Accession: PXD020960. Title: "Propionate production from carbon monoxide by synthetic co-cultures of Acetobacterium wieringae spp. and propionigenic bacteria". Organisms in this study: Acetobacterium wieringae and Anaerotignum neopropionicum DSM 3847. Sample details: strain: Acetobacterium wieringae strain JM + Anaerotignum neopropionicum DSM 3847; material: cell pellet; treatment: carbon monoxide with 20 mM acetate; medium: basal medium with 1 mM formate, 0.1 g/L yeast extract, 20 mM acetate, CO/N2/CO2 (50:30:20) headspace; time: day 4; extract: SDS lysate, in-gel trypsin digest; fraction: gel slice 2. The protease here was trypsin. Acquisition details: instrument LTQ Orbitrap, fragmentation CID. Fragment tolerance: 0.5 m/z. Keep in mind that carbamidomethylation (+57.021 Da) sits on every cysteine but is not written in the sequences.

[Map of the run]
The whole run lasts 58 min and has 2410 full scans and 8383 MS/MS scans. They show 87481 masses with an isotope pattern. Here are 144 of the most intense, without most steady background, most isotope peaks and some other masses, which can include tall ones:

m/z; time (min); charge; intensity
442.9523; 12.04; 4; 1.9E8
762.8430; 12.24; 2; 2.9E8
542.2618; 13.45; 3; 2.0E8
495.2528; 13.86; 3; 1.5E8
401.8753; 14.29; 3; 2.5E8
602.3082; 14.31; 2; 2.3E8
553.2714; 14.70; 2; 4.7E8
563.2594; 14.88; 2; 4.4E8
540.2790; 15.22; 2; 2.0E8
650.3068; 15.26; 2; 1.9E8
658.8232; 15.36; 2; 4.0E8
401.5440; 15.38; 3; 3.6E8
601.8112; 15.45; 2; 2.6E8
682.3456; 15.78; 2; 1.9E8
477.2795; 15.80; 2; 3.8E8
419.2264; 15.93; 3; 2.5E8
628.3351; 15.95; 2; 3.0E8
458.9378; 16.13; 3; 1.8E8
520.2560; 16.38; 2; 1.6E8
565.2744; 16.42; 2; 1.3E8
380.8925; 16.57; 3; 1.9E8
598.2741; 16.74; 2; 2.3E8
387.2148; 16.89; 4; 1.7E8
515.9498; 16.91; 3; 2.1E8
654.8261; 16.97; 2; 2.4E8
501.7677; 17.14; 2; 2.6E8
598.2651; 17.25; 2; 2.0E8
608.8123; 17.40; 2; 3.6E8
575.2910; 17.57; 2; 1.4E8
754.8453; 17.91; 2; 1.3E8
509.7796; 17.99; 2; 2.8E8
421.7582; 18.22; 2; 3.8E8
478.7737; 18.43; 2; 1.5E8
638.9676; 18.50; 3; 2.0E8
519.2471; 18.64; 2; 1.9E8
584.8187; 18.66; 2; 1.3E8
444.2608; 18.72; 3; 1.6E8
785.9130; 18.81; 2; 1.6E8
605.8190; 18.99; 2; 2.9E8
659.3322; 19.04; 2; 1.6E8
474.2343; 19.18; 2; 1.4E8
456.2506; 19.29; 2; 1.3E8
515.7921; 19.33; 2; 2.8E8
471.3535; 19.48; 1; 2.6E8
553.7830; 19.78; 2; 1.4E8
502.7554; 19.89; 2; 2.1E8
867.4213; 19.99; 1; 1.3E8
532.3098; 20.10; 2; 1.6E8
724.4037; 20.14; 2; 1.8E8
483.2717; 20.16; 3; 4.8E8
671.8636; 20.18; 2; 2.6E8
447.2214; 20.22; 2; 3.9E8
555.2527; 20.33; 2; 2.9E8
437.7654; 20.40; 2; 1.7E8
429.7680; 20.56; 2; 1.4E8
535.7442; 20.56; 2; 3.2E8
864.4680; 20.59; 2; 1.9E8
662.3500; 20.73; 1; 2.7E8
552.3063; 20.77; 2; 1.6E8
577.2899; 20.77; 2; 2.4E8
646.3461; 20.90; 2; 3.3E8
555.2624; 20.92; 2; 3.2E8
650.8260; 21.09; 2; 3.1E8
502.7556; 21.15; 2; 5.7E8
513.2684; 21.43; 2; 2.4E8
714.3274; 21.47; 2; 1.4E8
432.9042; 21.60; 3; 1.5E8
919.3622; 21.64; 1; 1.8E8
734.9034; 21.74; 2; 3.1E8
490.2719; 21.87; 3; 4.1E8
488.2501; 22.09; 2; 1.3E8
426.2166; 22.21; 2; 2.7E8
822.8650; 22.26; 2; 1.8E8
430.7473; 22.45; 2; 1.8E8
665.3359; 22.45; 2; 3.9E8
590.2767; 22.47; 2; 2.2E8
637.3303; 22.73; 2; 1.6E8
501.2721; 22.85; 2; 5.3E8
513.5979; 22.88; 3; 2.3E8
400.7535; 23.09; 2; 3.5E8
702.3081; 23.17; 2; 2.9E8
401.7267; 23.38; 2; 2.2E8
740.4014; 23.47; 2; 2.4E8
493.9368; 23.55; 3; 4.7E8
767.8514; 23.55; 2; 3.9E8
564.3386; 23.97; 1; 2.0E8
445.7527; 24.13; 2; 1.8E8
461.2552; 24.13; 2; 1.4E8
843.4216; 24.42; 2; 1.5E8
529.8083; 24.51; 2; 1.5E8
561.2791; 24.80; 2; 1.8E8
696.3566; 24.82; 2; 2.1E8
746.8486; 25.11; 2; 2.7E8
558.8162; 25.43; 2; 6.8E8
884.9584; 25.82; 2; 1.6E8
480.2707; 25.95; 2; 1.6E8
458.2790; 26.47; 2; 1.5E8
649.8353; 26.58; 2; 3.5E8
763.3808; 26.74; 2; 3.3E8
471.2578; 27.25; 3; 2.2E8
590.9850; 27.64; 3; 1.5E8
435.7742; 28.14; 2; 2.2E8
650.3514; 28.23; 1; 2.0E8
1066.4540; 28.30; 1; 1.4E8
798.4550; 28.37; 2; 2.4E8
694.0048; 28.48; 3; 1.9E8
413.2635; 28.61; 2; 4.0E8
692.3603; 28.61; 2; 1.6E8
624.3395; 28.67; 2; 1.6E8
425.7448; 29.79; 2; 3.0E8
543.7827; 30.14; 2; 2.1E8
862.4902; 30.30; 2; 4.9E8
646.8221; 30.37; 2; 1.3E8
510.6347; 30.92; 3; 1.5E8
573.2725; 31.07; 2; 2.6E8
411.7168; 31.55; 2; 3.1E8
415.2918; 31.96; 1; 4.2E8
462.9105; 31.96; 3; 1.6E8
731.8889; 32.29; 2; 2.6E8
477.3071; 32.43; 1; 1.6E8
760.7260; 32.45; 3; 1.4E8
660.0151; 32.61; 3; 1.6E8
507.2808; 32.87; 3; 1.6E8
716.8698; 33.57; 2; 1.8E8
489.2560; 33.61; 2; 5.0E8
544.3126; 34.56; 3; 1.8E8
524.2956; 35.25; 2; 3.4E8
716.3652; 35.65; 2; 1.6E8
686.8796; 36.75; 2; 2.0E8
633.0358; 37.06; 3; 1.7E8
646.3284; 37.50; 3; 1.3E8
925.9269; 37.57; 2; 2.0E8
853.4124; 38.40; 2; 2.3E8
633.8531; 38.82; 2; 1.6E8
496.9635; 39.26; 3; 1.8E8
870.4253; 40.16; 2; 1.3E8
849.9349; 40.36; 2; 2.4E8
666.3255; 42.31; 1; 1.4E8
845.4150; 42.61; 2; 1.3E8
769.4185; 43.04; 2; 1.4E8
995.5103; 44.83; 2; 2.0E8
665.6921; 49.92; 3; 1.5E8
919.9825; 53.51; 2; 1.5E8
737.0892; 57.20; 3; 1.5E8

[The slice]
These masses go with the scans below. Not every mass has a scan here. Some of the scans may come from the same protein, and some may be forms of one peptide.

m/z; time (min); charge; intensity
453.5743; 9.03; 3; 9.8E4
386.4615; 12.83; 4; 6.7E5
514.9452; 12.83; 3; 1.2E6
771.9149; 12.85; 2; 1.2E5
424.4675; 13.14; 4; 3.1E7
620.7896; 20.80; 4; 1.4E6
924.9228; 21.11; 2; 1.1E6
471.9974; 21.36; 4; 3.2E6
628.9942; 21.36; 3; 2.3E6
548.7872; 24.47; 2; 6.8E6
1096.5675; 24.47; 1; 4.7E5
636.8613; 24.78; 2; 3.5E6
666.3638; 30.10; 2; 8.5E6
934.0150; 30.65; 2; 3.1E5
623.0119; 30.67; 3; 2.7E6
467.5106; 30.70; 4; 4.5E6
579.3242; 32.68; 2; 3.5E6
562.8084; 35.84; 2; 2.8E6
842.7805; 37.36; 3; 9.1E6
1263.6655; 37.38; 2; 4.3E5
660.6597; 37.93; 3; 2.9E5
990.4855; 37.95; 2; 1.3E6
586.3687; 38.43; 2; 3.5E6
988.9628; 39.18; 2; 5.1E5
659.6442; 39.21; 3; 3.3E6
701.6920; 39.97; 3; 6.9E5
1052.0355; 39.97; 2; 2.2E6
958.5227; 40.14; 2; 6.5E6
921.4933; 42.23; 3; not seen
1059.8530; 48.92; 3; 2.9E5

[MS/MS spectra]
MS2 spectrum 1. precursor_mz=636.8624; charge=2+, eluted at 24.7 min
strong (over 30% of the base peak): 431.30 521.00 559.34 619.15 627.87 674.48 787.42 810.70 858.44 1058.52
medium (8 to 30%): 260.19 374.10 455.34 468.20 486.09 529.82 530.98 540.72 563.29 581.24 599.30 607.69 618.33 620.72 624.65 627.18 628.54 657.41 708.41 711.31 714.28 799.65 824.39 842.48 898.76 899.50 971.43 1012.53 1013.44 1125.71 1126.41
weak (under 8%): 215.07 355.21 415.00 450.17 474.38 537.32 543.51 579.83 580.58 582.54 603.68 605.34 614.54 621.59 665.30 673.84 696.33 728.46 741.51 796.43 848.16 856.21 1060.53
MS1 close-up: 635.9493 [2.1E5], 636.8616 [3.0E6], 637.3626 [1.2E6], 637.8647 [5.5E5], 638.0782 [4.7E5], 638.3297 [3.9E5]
Matched peaks:
858.44 y8
787.42 y7
674.48 y6
627.87 parent-H2O 2+
1058.52 y10
559.34 y5
431.30 y4
581.24 b6-H2O
599.30 b6
486.09 b5
1126.41 b11
468.20 b5-H2O
714.28 b7
529.82 y10 2+
842.48 b8
374.10 y3
899.50 b9
971.43 y9
824.39 b8-H2O
260.19 y2
215.07 b2
696.33 b7-H2O
ID: LTSLALDQGNLK [firm]
Protein: Biotin carboxyl carrier protein of acetyl-CoA carboxylase (accB, A0ABY6HBT9)

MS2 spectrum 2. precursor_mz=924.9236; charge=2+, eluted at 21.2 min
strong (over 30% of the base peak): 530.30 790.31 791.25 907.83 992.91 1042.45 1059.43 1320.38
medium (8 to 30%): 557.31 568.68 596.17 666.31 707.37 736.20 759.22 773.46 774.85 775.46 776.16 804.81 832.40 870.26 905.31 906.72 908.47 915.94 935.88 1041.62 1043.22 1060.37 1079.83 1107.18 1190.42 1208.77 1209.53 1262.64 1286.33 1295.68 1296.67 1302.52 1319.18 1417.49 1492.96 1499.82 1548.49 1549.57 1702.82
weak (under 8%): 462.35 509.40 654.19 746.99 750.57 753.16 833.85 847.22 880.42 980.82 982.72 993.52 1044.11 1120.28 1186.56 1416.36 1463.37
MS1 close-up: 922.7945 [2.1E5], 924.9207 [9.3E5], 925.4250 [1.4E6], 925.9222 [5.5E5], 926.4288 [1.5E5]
Matched peaks:
790.31 y7
1059.43 b10
791.25 y7 M+1
530.30 y5
1042.45 b10-NH3
774.85 y15 2+
905.31 y8
1295.68 y12
1548.49 y15
915.94 parent-H2O 2+
1208.77 y11
1302.52 b12-NH3
1549.57 y15 M+1
1296.67 y12 M+1
773.46 y7-NH3
1060.37 b10 M+1
1702.82 b16
1416.36 b13
753.16 b7-NH3
ID: WNGPVSESSDPYPTGQK [firm]
Protein: Peptidase C1A papain C-terminal domain-containing protein (FXB42_02615, A0A5D0WXY4)

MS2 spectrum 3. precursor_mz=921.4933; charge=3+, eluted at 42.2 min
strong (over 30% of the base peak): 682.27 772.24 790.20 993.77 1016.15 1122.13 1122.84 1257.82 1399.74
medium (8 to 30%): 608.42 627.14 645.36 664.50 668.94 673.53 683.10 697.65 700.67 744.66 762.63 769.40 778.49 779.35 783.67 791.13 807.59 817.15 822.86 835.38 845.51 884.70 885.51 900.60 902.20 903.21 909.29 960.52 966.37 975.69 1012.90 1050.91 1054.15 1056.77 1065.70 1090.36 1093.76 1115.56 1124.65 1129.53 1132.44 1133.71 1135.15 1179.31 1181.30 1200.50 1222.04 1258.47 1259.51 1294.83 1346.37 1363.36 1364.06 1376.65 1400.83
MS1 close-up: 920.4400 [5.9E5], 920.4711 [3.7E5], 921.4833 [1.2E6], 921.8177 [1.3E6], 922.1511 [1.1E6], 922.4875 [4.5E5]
Matched peaks:
1122.13 y21 2+
1399.74 y13
1257.82 y24 2+
993.77 y18 2+
1016.15 b20 2+
682.27 b13 2+
1132.44 y10
700.67 y13 2+ or y19 3+
778.49 y14 2+
1222.04 y23 2+
1400.83 y13 M+1
1294.83 b25 2+
960.52 y8
1093.76 y20 2+
845.51 y7
1181.30 b23 2+
645.36 y5
902.20 b18 2+
ID: TFASLGSLESTLRPAVTADLSENNIR [good]
Protein: Peptidase C1A papain C-terminal domain-containing protein (FXB42_02615, A0A5D0WXY4)

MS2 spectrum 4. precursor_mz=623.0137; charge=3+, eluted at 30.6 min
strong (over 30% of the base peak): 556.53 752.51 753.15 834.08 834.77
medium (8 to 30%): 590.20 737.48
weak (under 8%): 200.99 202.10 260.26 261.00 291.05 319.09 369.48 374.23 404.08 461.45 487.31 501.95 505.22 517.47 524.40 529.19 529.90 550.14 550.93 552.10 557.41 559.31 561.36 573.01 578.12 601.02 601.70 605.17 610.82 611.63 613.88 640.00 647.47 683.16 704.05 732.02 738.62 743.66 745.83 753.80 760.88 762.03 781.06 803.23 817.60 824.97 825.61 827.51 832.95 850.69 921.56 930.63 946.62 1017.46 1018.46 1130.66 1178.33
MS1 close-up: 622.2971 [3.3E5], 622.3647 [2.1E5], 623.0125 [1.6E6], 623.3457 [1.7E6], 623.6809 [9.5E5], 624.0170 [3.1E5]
Matched peaks:
752.51 y13 2+
834.08 y14 2+
556.53 y14 3+
590.20 y10 2+ or y5
737.48 y6
647.47 y11 2+
1017.46 b9
921.56 y8
738.62 y6 M+1
850.69 y7
946.62 b8
1130.66 b10
1018.46 b9 M+1
ID: SLYPLDKEAIFESVKK [firm]
Protein: Alpha-ketoacid dehydrogenase subunit beta (FXB42_07615, A0A5D0WNH7)

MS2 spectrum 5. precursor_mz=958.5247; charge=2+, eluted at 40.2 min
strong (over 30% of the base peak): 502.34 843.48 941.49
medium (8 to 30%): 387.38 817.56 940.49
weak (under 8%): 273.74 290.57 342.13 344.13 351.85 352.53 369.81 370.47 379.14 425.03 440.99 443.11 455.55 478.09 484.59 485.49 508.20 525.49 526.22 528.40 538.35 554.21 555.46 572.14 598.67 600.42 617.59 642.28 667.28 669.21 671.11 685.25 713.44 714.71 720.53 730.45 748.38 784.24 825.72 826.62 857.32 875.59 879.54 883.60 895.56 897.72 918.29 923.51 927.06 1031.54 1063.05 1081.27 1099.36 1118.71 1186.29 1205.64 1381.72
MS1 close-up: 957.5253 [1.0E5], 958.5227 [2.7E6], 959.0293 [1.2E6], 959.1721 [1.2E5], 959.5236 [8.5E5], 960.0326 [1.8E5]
Matched peaks:
817.56 y7
918.29 y8
1099.36 b11
1205.64 y11
1118.71 y10
1031.54 y9
1381.72 b14
ID: AIGQEVLSSLTPGQQFIK [good]
Protein: Signal recognition particle protein (ffh, A0A5D0WXM7)

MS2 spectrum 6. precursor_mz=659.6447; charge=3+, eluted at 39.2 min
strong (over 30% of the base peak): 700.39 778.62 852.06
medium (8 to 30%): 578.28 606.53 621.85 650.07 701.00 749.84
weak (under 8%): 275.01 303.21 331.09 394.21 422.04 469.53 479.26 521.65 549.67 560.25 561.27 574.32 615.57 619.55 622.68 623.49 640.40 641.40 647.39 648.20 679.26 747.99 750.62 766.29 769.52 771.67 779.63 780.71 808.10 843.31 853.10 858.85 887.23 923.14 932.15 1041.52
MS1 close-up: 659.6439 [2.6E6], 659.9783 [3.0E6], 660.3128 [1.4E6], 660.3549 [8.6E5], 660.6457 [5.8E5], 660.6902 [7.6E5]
Matched peaks:
778.62 y14 2+
852.06 y15 2+
700.39 y12 2+
621.85 y16 3+
606.53 y10 2+
650.07 y11 2+
749.84 y13 2+
578.28 b6
275.01 b3
422.04 b4
932.15 y16 2+
303.21 y2
560.25 b6-H2O
766.29 b8
394.21 a4
479.26 b5
679.26 b7
561.27 b6-H2O M+1
ID: GGCFGVTSGLFEEFGEKR [firm]
Protein: Alpha-ketoacid dehydrogenase subunit beta (FXB42_07615, A0A5D0WNH7)

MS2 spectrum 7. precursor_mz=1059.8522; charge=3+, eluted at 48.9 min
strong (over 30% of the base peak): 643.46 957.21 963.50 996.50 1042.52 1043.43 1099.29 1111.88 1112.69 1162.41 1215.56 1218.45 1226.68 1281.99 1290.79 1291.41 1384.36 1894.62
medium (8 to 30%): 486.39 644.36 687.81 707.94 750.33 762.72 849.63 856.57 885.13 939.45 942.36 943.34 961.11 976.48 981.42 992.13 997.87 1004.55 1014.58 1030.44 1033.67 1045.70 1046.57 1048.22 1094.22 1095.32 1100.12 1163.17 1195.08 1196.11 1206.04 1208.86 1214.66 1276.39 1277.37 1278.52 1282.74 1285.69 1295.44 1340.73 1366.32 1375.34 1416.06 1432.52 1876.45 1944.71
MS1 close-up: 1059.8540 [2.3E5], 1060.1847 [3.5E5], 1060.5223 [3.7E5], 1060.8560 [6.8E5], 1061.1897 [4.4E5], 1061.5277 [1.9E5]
Matched peaks:
1042.52 y19 2+
1099.29 y20 2+
963.50 y8
942.36 y17 2+
992.13 y18 2+
750.33 y6
1432.52 y26 2+
1214.66 b23 2+
1033.67 y19-H2O 2+
885.13 y16 2+
856.57 y15 2+
981.42 b9
ID: EAINPTEILLTVDGM(+15.99)TGQESVNVANEFNR [good]
Protein: Signal recognition particle protein (ffh, A0A5D0WXM7)

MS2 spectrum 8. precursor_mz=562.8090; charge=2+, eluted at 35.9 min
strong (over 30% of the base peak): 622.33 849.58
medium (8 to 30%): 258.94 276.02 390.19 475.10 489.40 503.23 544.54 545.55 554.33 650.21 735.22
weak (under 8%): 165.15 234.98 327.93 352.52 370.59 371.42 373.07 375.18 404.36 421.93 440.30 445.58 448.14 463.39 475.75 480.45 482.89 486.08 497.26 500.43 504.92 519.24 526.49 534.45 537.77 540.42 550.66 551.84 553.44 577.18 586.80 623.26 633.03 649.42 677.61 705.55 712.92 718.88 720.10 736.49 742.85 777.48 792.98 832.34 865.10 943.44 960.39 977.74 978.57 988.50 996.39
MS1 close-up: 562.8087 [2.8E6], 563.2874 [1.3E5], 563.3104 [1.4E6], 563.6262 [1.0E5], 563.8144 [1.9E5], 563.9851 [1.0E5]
Matched peaks:
849.58 y7
622.33 y5
475.10 y4
276.02 b2
390.19 b3
735.22 y6
489.40 y8 2+
258.94 b2-NH3
503.23 b4
650.21 b5
978.57 b8
832.34 y7-NH3
486.08 b4-NH3
623.26 y5 M+1
ID: FQNIFSQLK [firm]
Protein: Signal recognition particle protein (ffh, A0A5D0WXM7)

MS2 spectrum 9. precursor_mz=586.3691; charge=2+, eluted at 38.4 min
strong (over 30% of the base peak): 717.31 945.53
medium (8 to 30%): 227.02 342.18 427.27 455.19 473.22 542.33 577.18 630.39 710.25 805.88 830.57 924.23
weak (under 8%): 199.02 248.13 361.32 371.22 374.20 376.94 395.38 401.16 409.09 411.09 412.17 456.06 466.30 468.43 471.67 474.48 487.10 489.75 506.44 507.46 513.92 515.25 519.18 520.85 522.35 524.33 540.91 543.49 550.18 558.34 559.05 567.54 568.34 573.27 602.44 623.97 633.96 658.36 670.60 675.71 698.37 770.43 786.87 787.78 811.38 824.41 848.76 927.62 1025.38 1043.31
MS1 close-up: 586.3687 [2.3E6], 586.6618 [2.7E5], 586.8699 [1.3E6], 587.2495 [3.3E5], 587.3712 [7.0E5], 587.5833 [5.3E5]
Matched peaks:
945.53 y9
717.31 y7
630.39 y6
830.57 y8
227.02 b2
455.19 b4
577.18 parent-H2O 2+
342.18 b3
542.33 b5
427.27 a4
473.22 y9 2+
199.02 a2
698.37 b7
474.48 y4
524.33 b5-H2O
811.38 b8
248.13 y2
543.49 b5 M+1
573.27 y5
927.62 y9-H2O
456.06 b4 M+1
361.32 y3
ID: LLDISGVILTK [firm]
Protein: Signal recognition particle protein (ffh, A0A5D0WXM7)

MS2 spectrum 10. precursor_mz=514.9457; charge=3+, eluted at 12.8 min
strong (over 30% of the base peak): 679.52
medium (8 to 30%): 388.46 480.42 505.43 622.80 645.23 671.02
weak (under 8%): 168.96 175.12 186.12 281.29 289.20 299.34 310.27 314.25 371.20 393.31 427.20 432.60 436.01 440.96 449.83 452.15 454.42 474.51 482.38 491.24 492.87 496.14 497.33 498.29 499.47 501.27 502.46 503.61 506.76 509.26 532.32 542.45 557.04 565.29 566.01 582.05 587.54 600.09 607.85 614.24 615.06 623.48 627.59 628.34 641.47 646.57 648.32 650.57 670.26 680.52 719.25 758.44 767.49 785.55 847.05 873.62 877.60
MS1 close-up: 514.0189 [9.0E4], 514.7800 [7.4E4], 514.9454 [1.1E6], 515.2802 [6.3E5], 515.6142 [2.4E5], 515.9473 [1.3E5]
Matched peaks:
679.52 y11 2+
622.80 y10 2+
645.23 y5
388.46 y3
758.44 y6
186.12 b2
299.34 b3
289.20 y2
175.12 y1
785.55 b7
542.45 b5
ID: GKLNEKDIQEVNR [firm]
Protein: Signal recognition particle protein (ffh, A0A5D0WXM7)

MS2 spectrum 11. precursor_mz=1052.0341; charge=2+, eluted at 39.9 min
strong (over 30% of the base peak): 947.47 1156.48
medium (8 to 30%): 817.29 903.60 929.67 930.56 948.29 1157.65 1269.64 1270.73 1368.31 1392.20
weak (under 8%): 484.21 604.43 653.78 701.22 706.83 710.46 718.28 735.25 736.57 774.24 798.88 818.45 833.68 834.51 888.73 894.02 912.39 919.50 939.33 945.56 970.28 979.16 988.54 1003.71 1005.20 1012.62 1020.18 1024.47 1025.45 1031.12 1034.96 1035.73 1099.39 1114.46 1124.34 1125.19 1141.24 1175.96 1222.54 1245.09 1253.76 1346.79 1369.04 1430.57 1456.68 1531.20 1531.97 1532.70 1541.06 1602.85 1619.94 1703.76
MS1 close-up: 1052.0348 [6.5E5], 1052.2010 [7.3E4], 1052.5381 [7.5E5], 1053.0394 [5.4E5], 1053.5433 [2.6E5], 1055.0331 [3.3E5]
Matched peaks:
1156.48 y11
947.47 b9
1157.65 y11 M+1
1269.64 y12
929.67 b9-H2O
1270.73 y12 M+1
817.29 b8-NH3
948.29 b9 M+1
1602.85 y15
834.51 b8
718.28 b7-NH3
945.56 y9
919.50 a9
484.21 b5-NH3
735.25 b7
1531.97 y14
818.45 b8-NH3 M+1
ID: SGNLEAYVLPNADDVVEAVK [good]
Protein: Alpha-ketoacid dehydrogenase subunit beta (FXB42_07615, A0A5D0WNH7)

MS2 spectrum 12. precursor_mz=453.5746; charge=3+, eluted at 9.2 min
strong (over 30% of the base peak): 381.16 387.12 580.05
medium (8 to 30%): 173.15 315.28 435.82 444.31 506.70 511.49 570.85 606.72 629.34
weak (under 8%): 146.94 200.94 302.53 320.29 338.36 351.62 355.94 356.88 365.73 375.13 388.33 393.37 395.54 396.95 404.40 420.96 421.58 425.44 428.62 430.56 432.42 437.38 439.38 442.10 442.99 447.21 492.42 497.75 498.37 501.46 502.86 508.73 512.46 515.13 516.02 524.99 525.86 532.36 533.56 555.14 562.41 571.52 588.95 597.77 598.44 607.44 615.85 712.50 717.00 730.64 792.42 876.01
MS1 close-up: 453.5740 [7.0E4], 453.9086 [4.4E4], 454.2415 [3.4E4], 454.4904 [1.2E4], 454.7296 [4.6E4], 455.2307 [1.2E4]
Matched peaks: no assignments
ID: none found

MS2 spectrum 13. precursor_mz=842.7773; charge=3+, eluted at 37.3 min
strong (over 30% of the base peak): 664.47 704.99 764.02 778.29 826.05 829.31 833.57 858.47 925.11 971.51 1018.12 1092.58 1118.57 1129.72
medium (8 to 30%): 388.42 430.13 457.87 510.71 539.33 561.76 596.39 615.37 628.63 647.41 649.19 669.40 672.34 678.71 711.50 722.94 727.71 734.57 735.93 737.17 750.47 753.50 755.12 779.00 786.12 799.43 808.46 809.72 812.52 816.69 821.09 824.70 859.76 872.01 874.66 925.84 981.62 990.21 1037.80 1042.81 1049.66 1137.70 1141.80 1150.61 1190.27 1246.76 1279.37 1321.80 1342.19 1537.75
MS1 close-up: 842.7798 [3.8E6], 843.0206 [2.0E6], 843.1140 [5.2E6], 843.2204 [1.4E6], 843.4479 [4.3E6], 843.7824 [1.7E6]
Matched peaks:
826.05 b15-H2O 2+
858.47 y8
1092.58 y19 2+
778.29 b14 2+
971.51 y9
704.99 b13 2+
1118.57 y10
874.66 b16-H2O 2+
430.13 y4 or y8 2+
615.37 y6-NH3 or y11-H2O 2+
1537.75 b14-H2O
539.33 b6
ID: TGLAPVYHIQQAEFLPESDAVLK [good]
Protein: Peptidase C1A papain C-terminal domain-containing protein (FXB42_02615, A0A5D0WXY4)

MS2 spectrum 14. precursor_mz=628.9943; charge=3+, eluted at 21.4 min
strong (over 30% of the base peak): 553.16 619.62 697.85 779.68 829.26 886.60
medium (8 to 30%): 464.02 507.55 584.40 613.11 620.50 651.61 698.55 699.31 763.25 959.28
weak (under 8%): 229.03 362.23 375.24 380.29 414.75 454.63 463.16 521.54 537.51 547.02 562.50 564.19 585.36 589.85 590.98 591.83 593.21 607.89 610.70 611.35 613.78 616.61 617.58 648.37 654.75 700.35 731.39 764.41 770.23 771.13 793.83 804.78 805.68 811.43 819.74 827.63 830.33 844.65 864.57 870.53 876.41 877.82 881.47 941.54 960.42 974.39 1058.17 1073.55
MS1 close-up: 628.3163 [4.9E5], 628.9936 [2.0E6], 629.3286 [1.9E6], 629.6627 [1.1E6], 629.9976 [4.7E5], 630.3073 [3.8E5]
Matched peaks:
829.26 y15 2+
779.68 y14 2+
886.60 y16 2+
553.16 y15 3+
697.85 y13 2+
584.40 y6
464.02 y9 2+
959.28 b8
651.61 b11 2+
585.36 y6 M+1
589.85 y11 2+
960.42 b8 M+1
229.03 b2
ID: IDVYSEHDVKDPVGIAK [firm]
Protein: Signal recognition particle protein (ffh, A0A5D0WXM7)

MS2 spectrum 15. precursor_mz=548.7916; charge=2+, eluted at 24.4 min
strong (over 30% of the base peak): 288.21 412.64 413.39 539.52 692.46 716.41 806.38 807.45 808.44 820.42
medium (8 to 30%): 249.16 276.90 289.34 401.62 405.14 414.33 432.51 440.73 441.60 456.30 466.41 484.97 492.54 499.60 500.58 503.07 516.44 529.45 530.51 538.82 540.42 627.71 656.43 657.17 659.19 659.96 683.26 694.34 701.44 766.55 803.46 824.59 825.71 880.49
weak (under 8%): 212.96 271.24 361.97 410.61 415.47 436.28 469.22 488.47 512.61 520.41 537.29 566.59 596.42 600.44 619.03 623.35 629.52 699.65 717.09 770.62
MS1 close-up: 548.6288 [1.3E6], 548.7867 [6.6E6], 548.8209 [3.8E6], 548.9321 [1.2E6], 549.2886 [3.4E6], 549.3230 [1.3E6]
Matched peaks:
820.42 y7
692.46 y6
539.52 parent-H2O 2+
249.16 a2
492.54 y8 2+
529.45 y5
405.14 b3
803.46 y7-NH3
683.26 b5
ID: IYQYDPLGK [good]
Protein: Peptidase C1A papain C-terminal domain-containing protein (FXB42_02615, A0A5D0WXY4)

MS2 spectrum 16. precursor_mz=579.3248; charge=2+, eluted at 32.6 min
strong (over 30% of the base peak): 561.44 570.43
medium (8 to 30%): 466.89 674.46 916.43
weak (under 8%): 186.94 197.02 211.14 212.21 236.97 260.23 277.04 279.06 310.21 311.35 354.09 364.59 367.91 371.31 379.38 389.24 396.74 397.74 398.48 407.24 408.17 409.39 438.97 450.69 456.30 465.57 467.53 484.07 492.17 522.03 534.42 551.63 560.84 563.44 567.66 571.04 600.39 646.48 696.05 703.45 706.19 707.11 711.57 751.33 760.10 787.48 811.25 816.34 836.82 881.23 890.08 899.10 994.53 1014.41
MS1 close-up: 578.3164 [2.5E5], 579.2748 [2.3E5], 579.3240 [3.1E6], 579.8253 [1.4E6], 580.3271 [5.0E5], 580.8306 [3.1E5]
Matched peaks:
570.43 parent-H2O 2+
561.44 y5
674.46 y6
916.43 y8
787.48 y7
354.09 b3-NH3
389.24 y3
751.33 b7-H2O
ID: QLEILGDELK [good]
Protein: Signal recognition particle protein (ffh, A0A5D0WXM7)

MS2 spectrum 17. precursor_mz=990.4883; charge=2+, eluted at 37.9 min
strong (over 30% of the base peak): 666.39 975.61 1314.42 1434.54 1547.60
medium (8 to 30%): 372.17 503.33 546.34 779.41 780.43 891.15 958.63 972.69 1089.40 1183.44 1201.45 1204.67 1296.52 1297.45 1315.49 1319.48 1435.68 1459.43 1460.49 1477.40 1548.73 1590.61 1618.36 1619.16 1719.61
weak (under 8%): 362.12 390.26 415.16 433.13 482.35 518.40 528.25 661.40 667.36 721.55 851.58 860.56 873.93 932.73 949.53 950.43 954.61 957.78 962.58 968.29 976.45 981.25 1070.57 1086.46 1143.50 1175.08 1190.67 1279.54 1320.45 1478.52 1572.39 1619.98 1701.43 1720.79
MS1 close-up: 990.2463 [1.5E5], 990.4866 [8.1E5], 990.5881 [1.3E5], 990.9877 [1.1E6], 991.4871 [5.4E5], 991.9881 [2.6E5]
Matched peaks:
666.39 y5
1434.54 y12
1314.42 b12
975.61 y8
1547.60 y13
1319.48 y11
1719.61 y15 or b15
503.33 y4
1435.68 y12 M+1
1477.40 b13
779.41 y6
1315.49 b12 M+1
1296.52 b12-H2O
1201.45 b11
1204.67 y10
546.34 b5
1089.40 y9
1459.43 b13-H2O
1590.61 b14
1618.36 y14
1548.73 y13 M+1
891.15 b8
1183.44 b11-H2O
780.43 y6 M+1
372.17 y3-H2O
1478.52 b13 M+1
390.26 y3
528.25 b5-H2O
667.36 y5 M+1
433.13 b4
362.12 b3
661.40 b6
981.25 parent-H2O 2+
415.16 b4-H2O
976.45 y8 M+1
1320.45 y11 M+1
ID: M(+15.99)LTAIDDDNPVIYLENK [firm]
Protein: Alpha-ketoacid dehydrogenase subunit beta (FXB42_07615, A0A5D0WNH7)

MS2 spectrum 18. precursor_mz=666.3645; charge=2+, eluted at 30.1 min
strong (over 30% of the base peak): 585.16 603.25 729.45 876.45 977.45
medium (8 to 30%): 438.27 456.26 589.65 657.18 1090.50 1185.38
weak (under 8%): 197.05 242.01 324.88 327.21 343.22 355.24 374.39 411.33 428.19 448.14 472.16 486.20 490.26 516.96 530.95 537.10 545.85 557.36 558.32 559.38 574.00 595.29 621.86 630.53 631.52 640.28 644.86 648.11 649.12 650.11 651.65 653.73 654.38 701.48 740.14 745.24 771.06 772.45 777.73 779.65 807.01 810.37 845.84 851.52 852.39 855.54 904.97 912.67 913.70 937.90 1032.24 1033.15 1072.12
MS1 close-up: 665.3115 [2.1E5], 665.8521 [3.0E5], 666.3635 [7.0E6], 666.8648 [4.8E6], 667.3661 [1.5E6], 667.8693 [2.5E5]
Matched peaks:
729.45 y6
876.45 y7
977.45 y8
603.25 b6
657.18 parent-H2O 2+
1090.50 y9
456.26 b5
438.27 b5-H2O
595.29 y10 2+
355.24 b4
545.85 y9 2+
486.20 y4-NH3
428.19 a5
327.21 a4
ID: AAVITFPEENIK [firm]
Protein: Iron-containing alcohol dehydrogenase (LNN31_01510, A0ABY6HI82)

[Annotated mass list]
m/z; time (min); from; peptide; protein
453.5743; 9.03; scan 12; not assigned; -
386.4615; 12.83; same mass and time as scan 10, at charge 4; GKLNEKDIQEVNR; ffh
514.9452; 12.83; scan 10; GKLNEKDIQEVNR; ffh
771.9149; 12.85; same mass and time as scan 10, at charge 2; GKLNEKDIQEVNR; ffh
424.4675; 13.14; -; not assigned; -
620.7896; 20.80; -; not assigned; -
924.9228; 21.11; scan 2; WNGPVSESSDPYPTGQK; Peptidase C1A papain C-terminal domain-containing protein (A0A5D0WXY4)
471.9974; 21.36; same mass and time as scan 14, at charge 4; IDVYSEHDVKDPVGIAK; ffh
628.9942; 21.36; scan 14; IDVYSEHDVKDPVGIAK; ffh
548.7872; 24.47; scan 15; IYQYDPLGK; Peptidase C1A papain C-terminal domain-containing protein (A0A5D0WXY4)
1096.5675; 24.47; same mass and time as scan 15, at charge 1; IYQYDPLGK; Peptidase C1A papain C-terminal domain-containing protein (A0A5D0WXY4)
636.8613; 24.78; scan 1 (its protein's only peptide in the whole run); LTSLALDQGNLK; accB (rests on one peptide)
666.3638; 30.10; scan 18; AAVITFPEENIK; Iron-containing alcohol dehydrogenase (A0ABY6HI82)
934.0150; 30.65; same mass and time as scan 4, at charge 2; SLYPLDKEAIFESVKK; Alpha-ketoacid dehydrogenase subunit beta (A0A5D0WNH7)
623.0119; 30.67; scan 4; SLYPLDKEAIFESVKK; Alpha-ketoacid dehydrogenase subunit beta (A0A5D0WNH7)
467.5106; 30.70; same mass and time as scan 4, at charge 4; SLYPLDKEAIFESVKK; Alpha-ketoacid dehydrogenase subunit beta (A0A5D0WNH7)
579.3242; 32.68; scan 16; QLEILGDELK; ffh
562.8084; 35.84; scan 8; FQNIFSQLK; ffh
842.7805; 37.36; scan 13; TGLAPVYHIQQAEFLPESDAVLK; Peptidase C1A papain C-terminal domain-containing protein (A0A5D0WXY4)
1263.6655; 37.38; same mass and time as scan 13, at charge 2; TGLAPVYHIQQAEFLPESDAVLK; Peptidase C1A papain C-terminal domain-containing protein (A0A5D0WXY4)
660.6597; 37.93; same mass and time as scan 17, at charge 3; M(+15.99)LTAIDDDNPVIYLENK; Alpha-ketoacid dehydrogenase subunit beta (A0A5D0WNH7)
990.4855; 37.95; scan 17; M(+15.99)LTAIDDDNPVIYLENK; Alpha-ketoacid dehydrogenase subunit beta (A0A5D0WNH7)
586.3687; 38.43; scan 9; LLDISGVILTK; ffh
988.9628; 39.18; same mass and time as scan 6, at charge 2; GGCFGVTSGLFEEFGEKR; Alpha-ketoacid dehydrogenase subunit beta (A0A5D0WNH7)
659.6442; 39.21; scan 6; GGCFGVTSGLFEEFGEKR; Alpha-ketoacid dehydrogenase subunit beta (A0A5D0WNH7)
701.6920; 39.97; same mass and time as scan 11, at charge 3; SGNLEAYVLPNADDVVEAVK; Alpha-ketoacid dehydrogenase subunit beta (A0A5D0WNH7)
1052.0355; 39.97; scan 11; SGNLEAYVLPNADDVVEAVK; Alpha-ketoacid dehydrogenase subunit beta (A0A5D0WNH7)
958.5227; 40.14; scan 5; AIGQEVLSSLTPGQQFIK; ffh
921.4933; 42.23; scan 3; TFASLGSLESTLRPAVTADLSENNIR; Peptidase C1A papain C-terminal domain-containing protein (A0A5D0WXY4)
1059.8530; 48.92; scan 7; EAINPTEILLTVDGM(+15.99)TGQESVNVANEFNR; ffh

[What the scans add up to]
- Scans 2, 3, 13 and 15: 4 peptides of Peptidase C1A papain C-terminal domain-containing protein (FXB42_02615, A0A5D0WXY4). These scans cover residues 117-142, 167-206 and 317-325 of its 718 residues.
- Scans 4, 6, 11 and 17: 4 peptides of Alpha-ketoacid dehydrogenase subunit beta (FXB42_07615, A0A5D0WNH7). These scans cover residues 35-52, 158-174, 237-252 and 301-320 of its 323 residues.
- Scans 5, 7, 8, 9, 10, 14 and 16: 7 peptides of Signal recognition particle protein (ffh, A0A5D0WXM7). These scans cover residues 10-18, 21-33, 60-77, 148-174 and 211-250 of its 445 residues.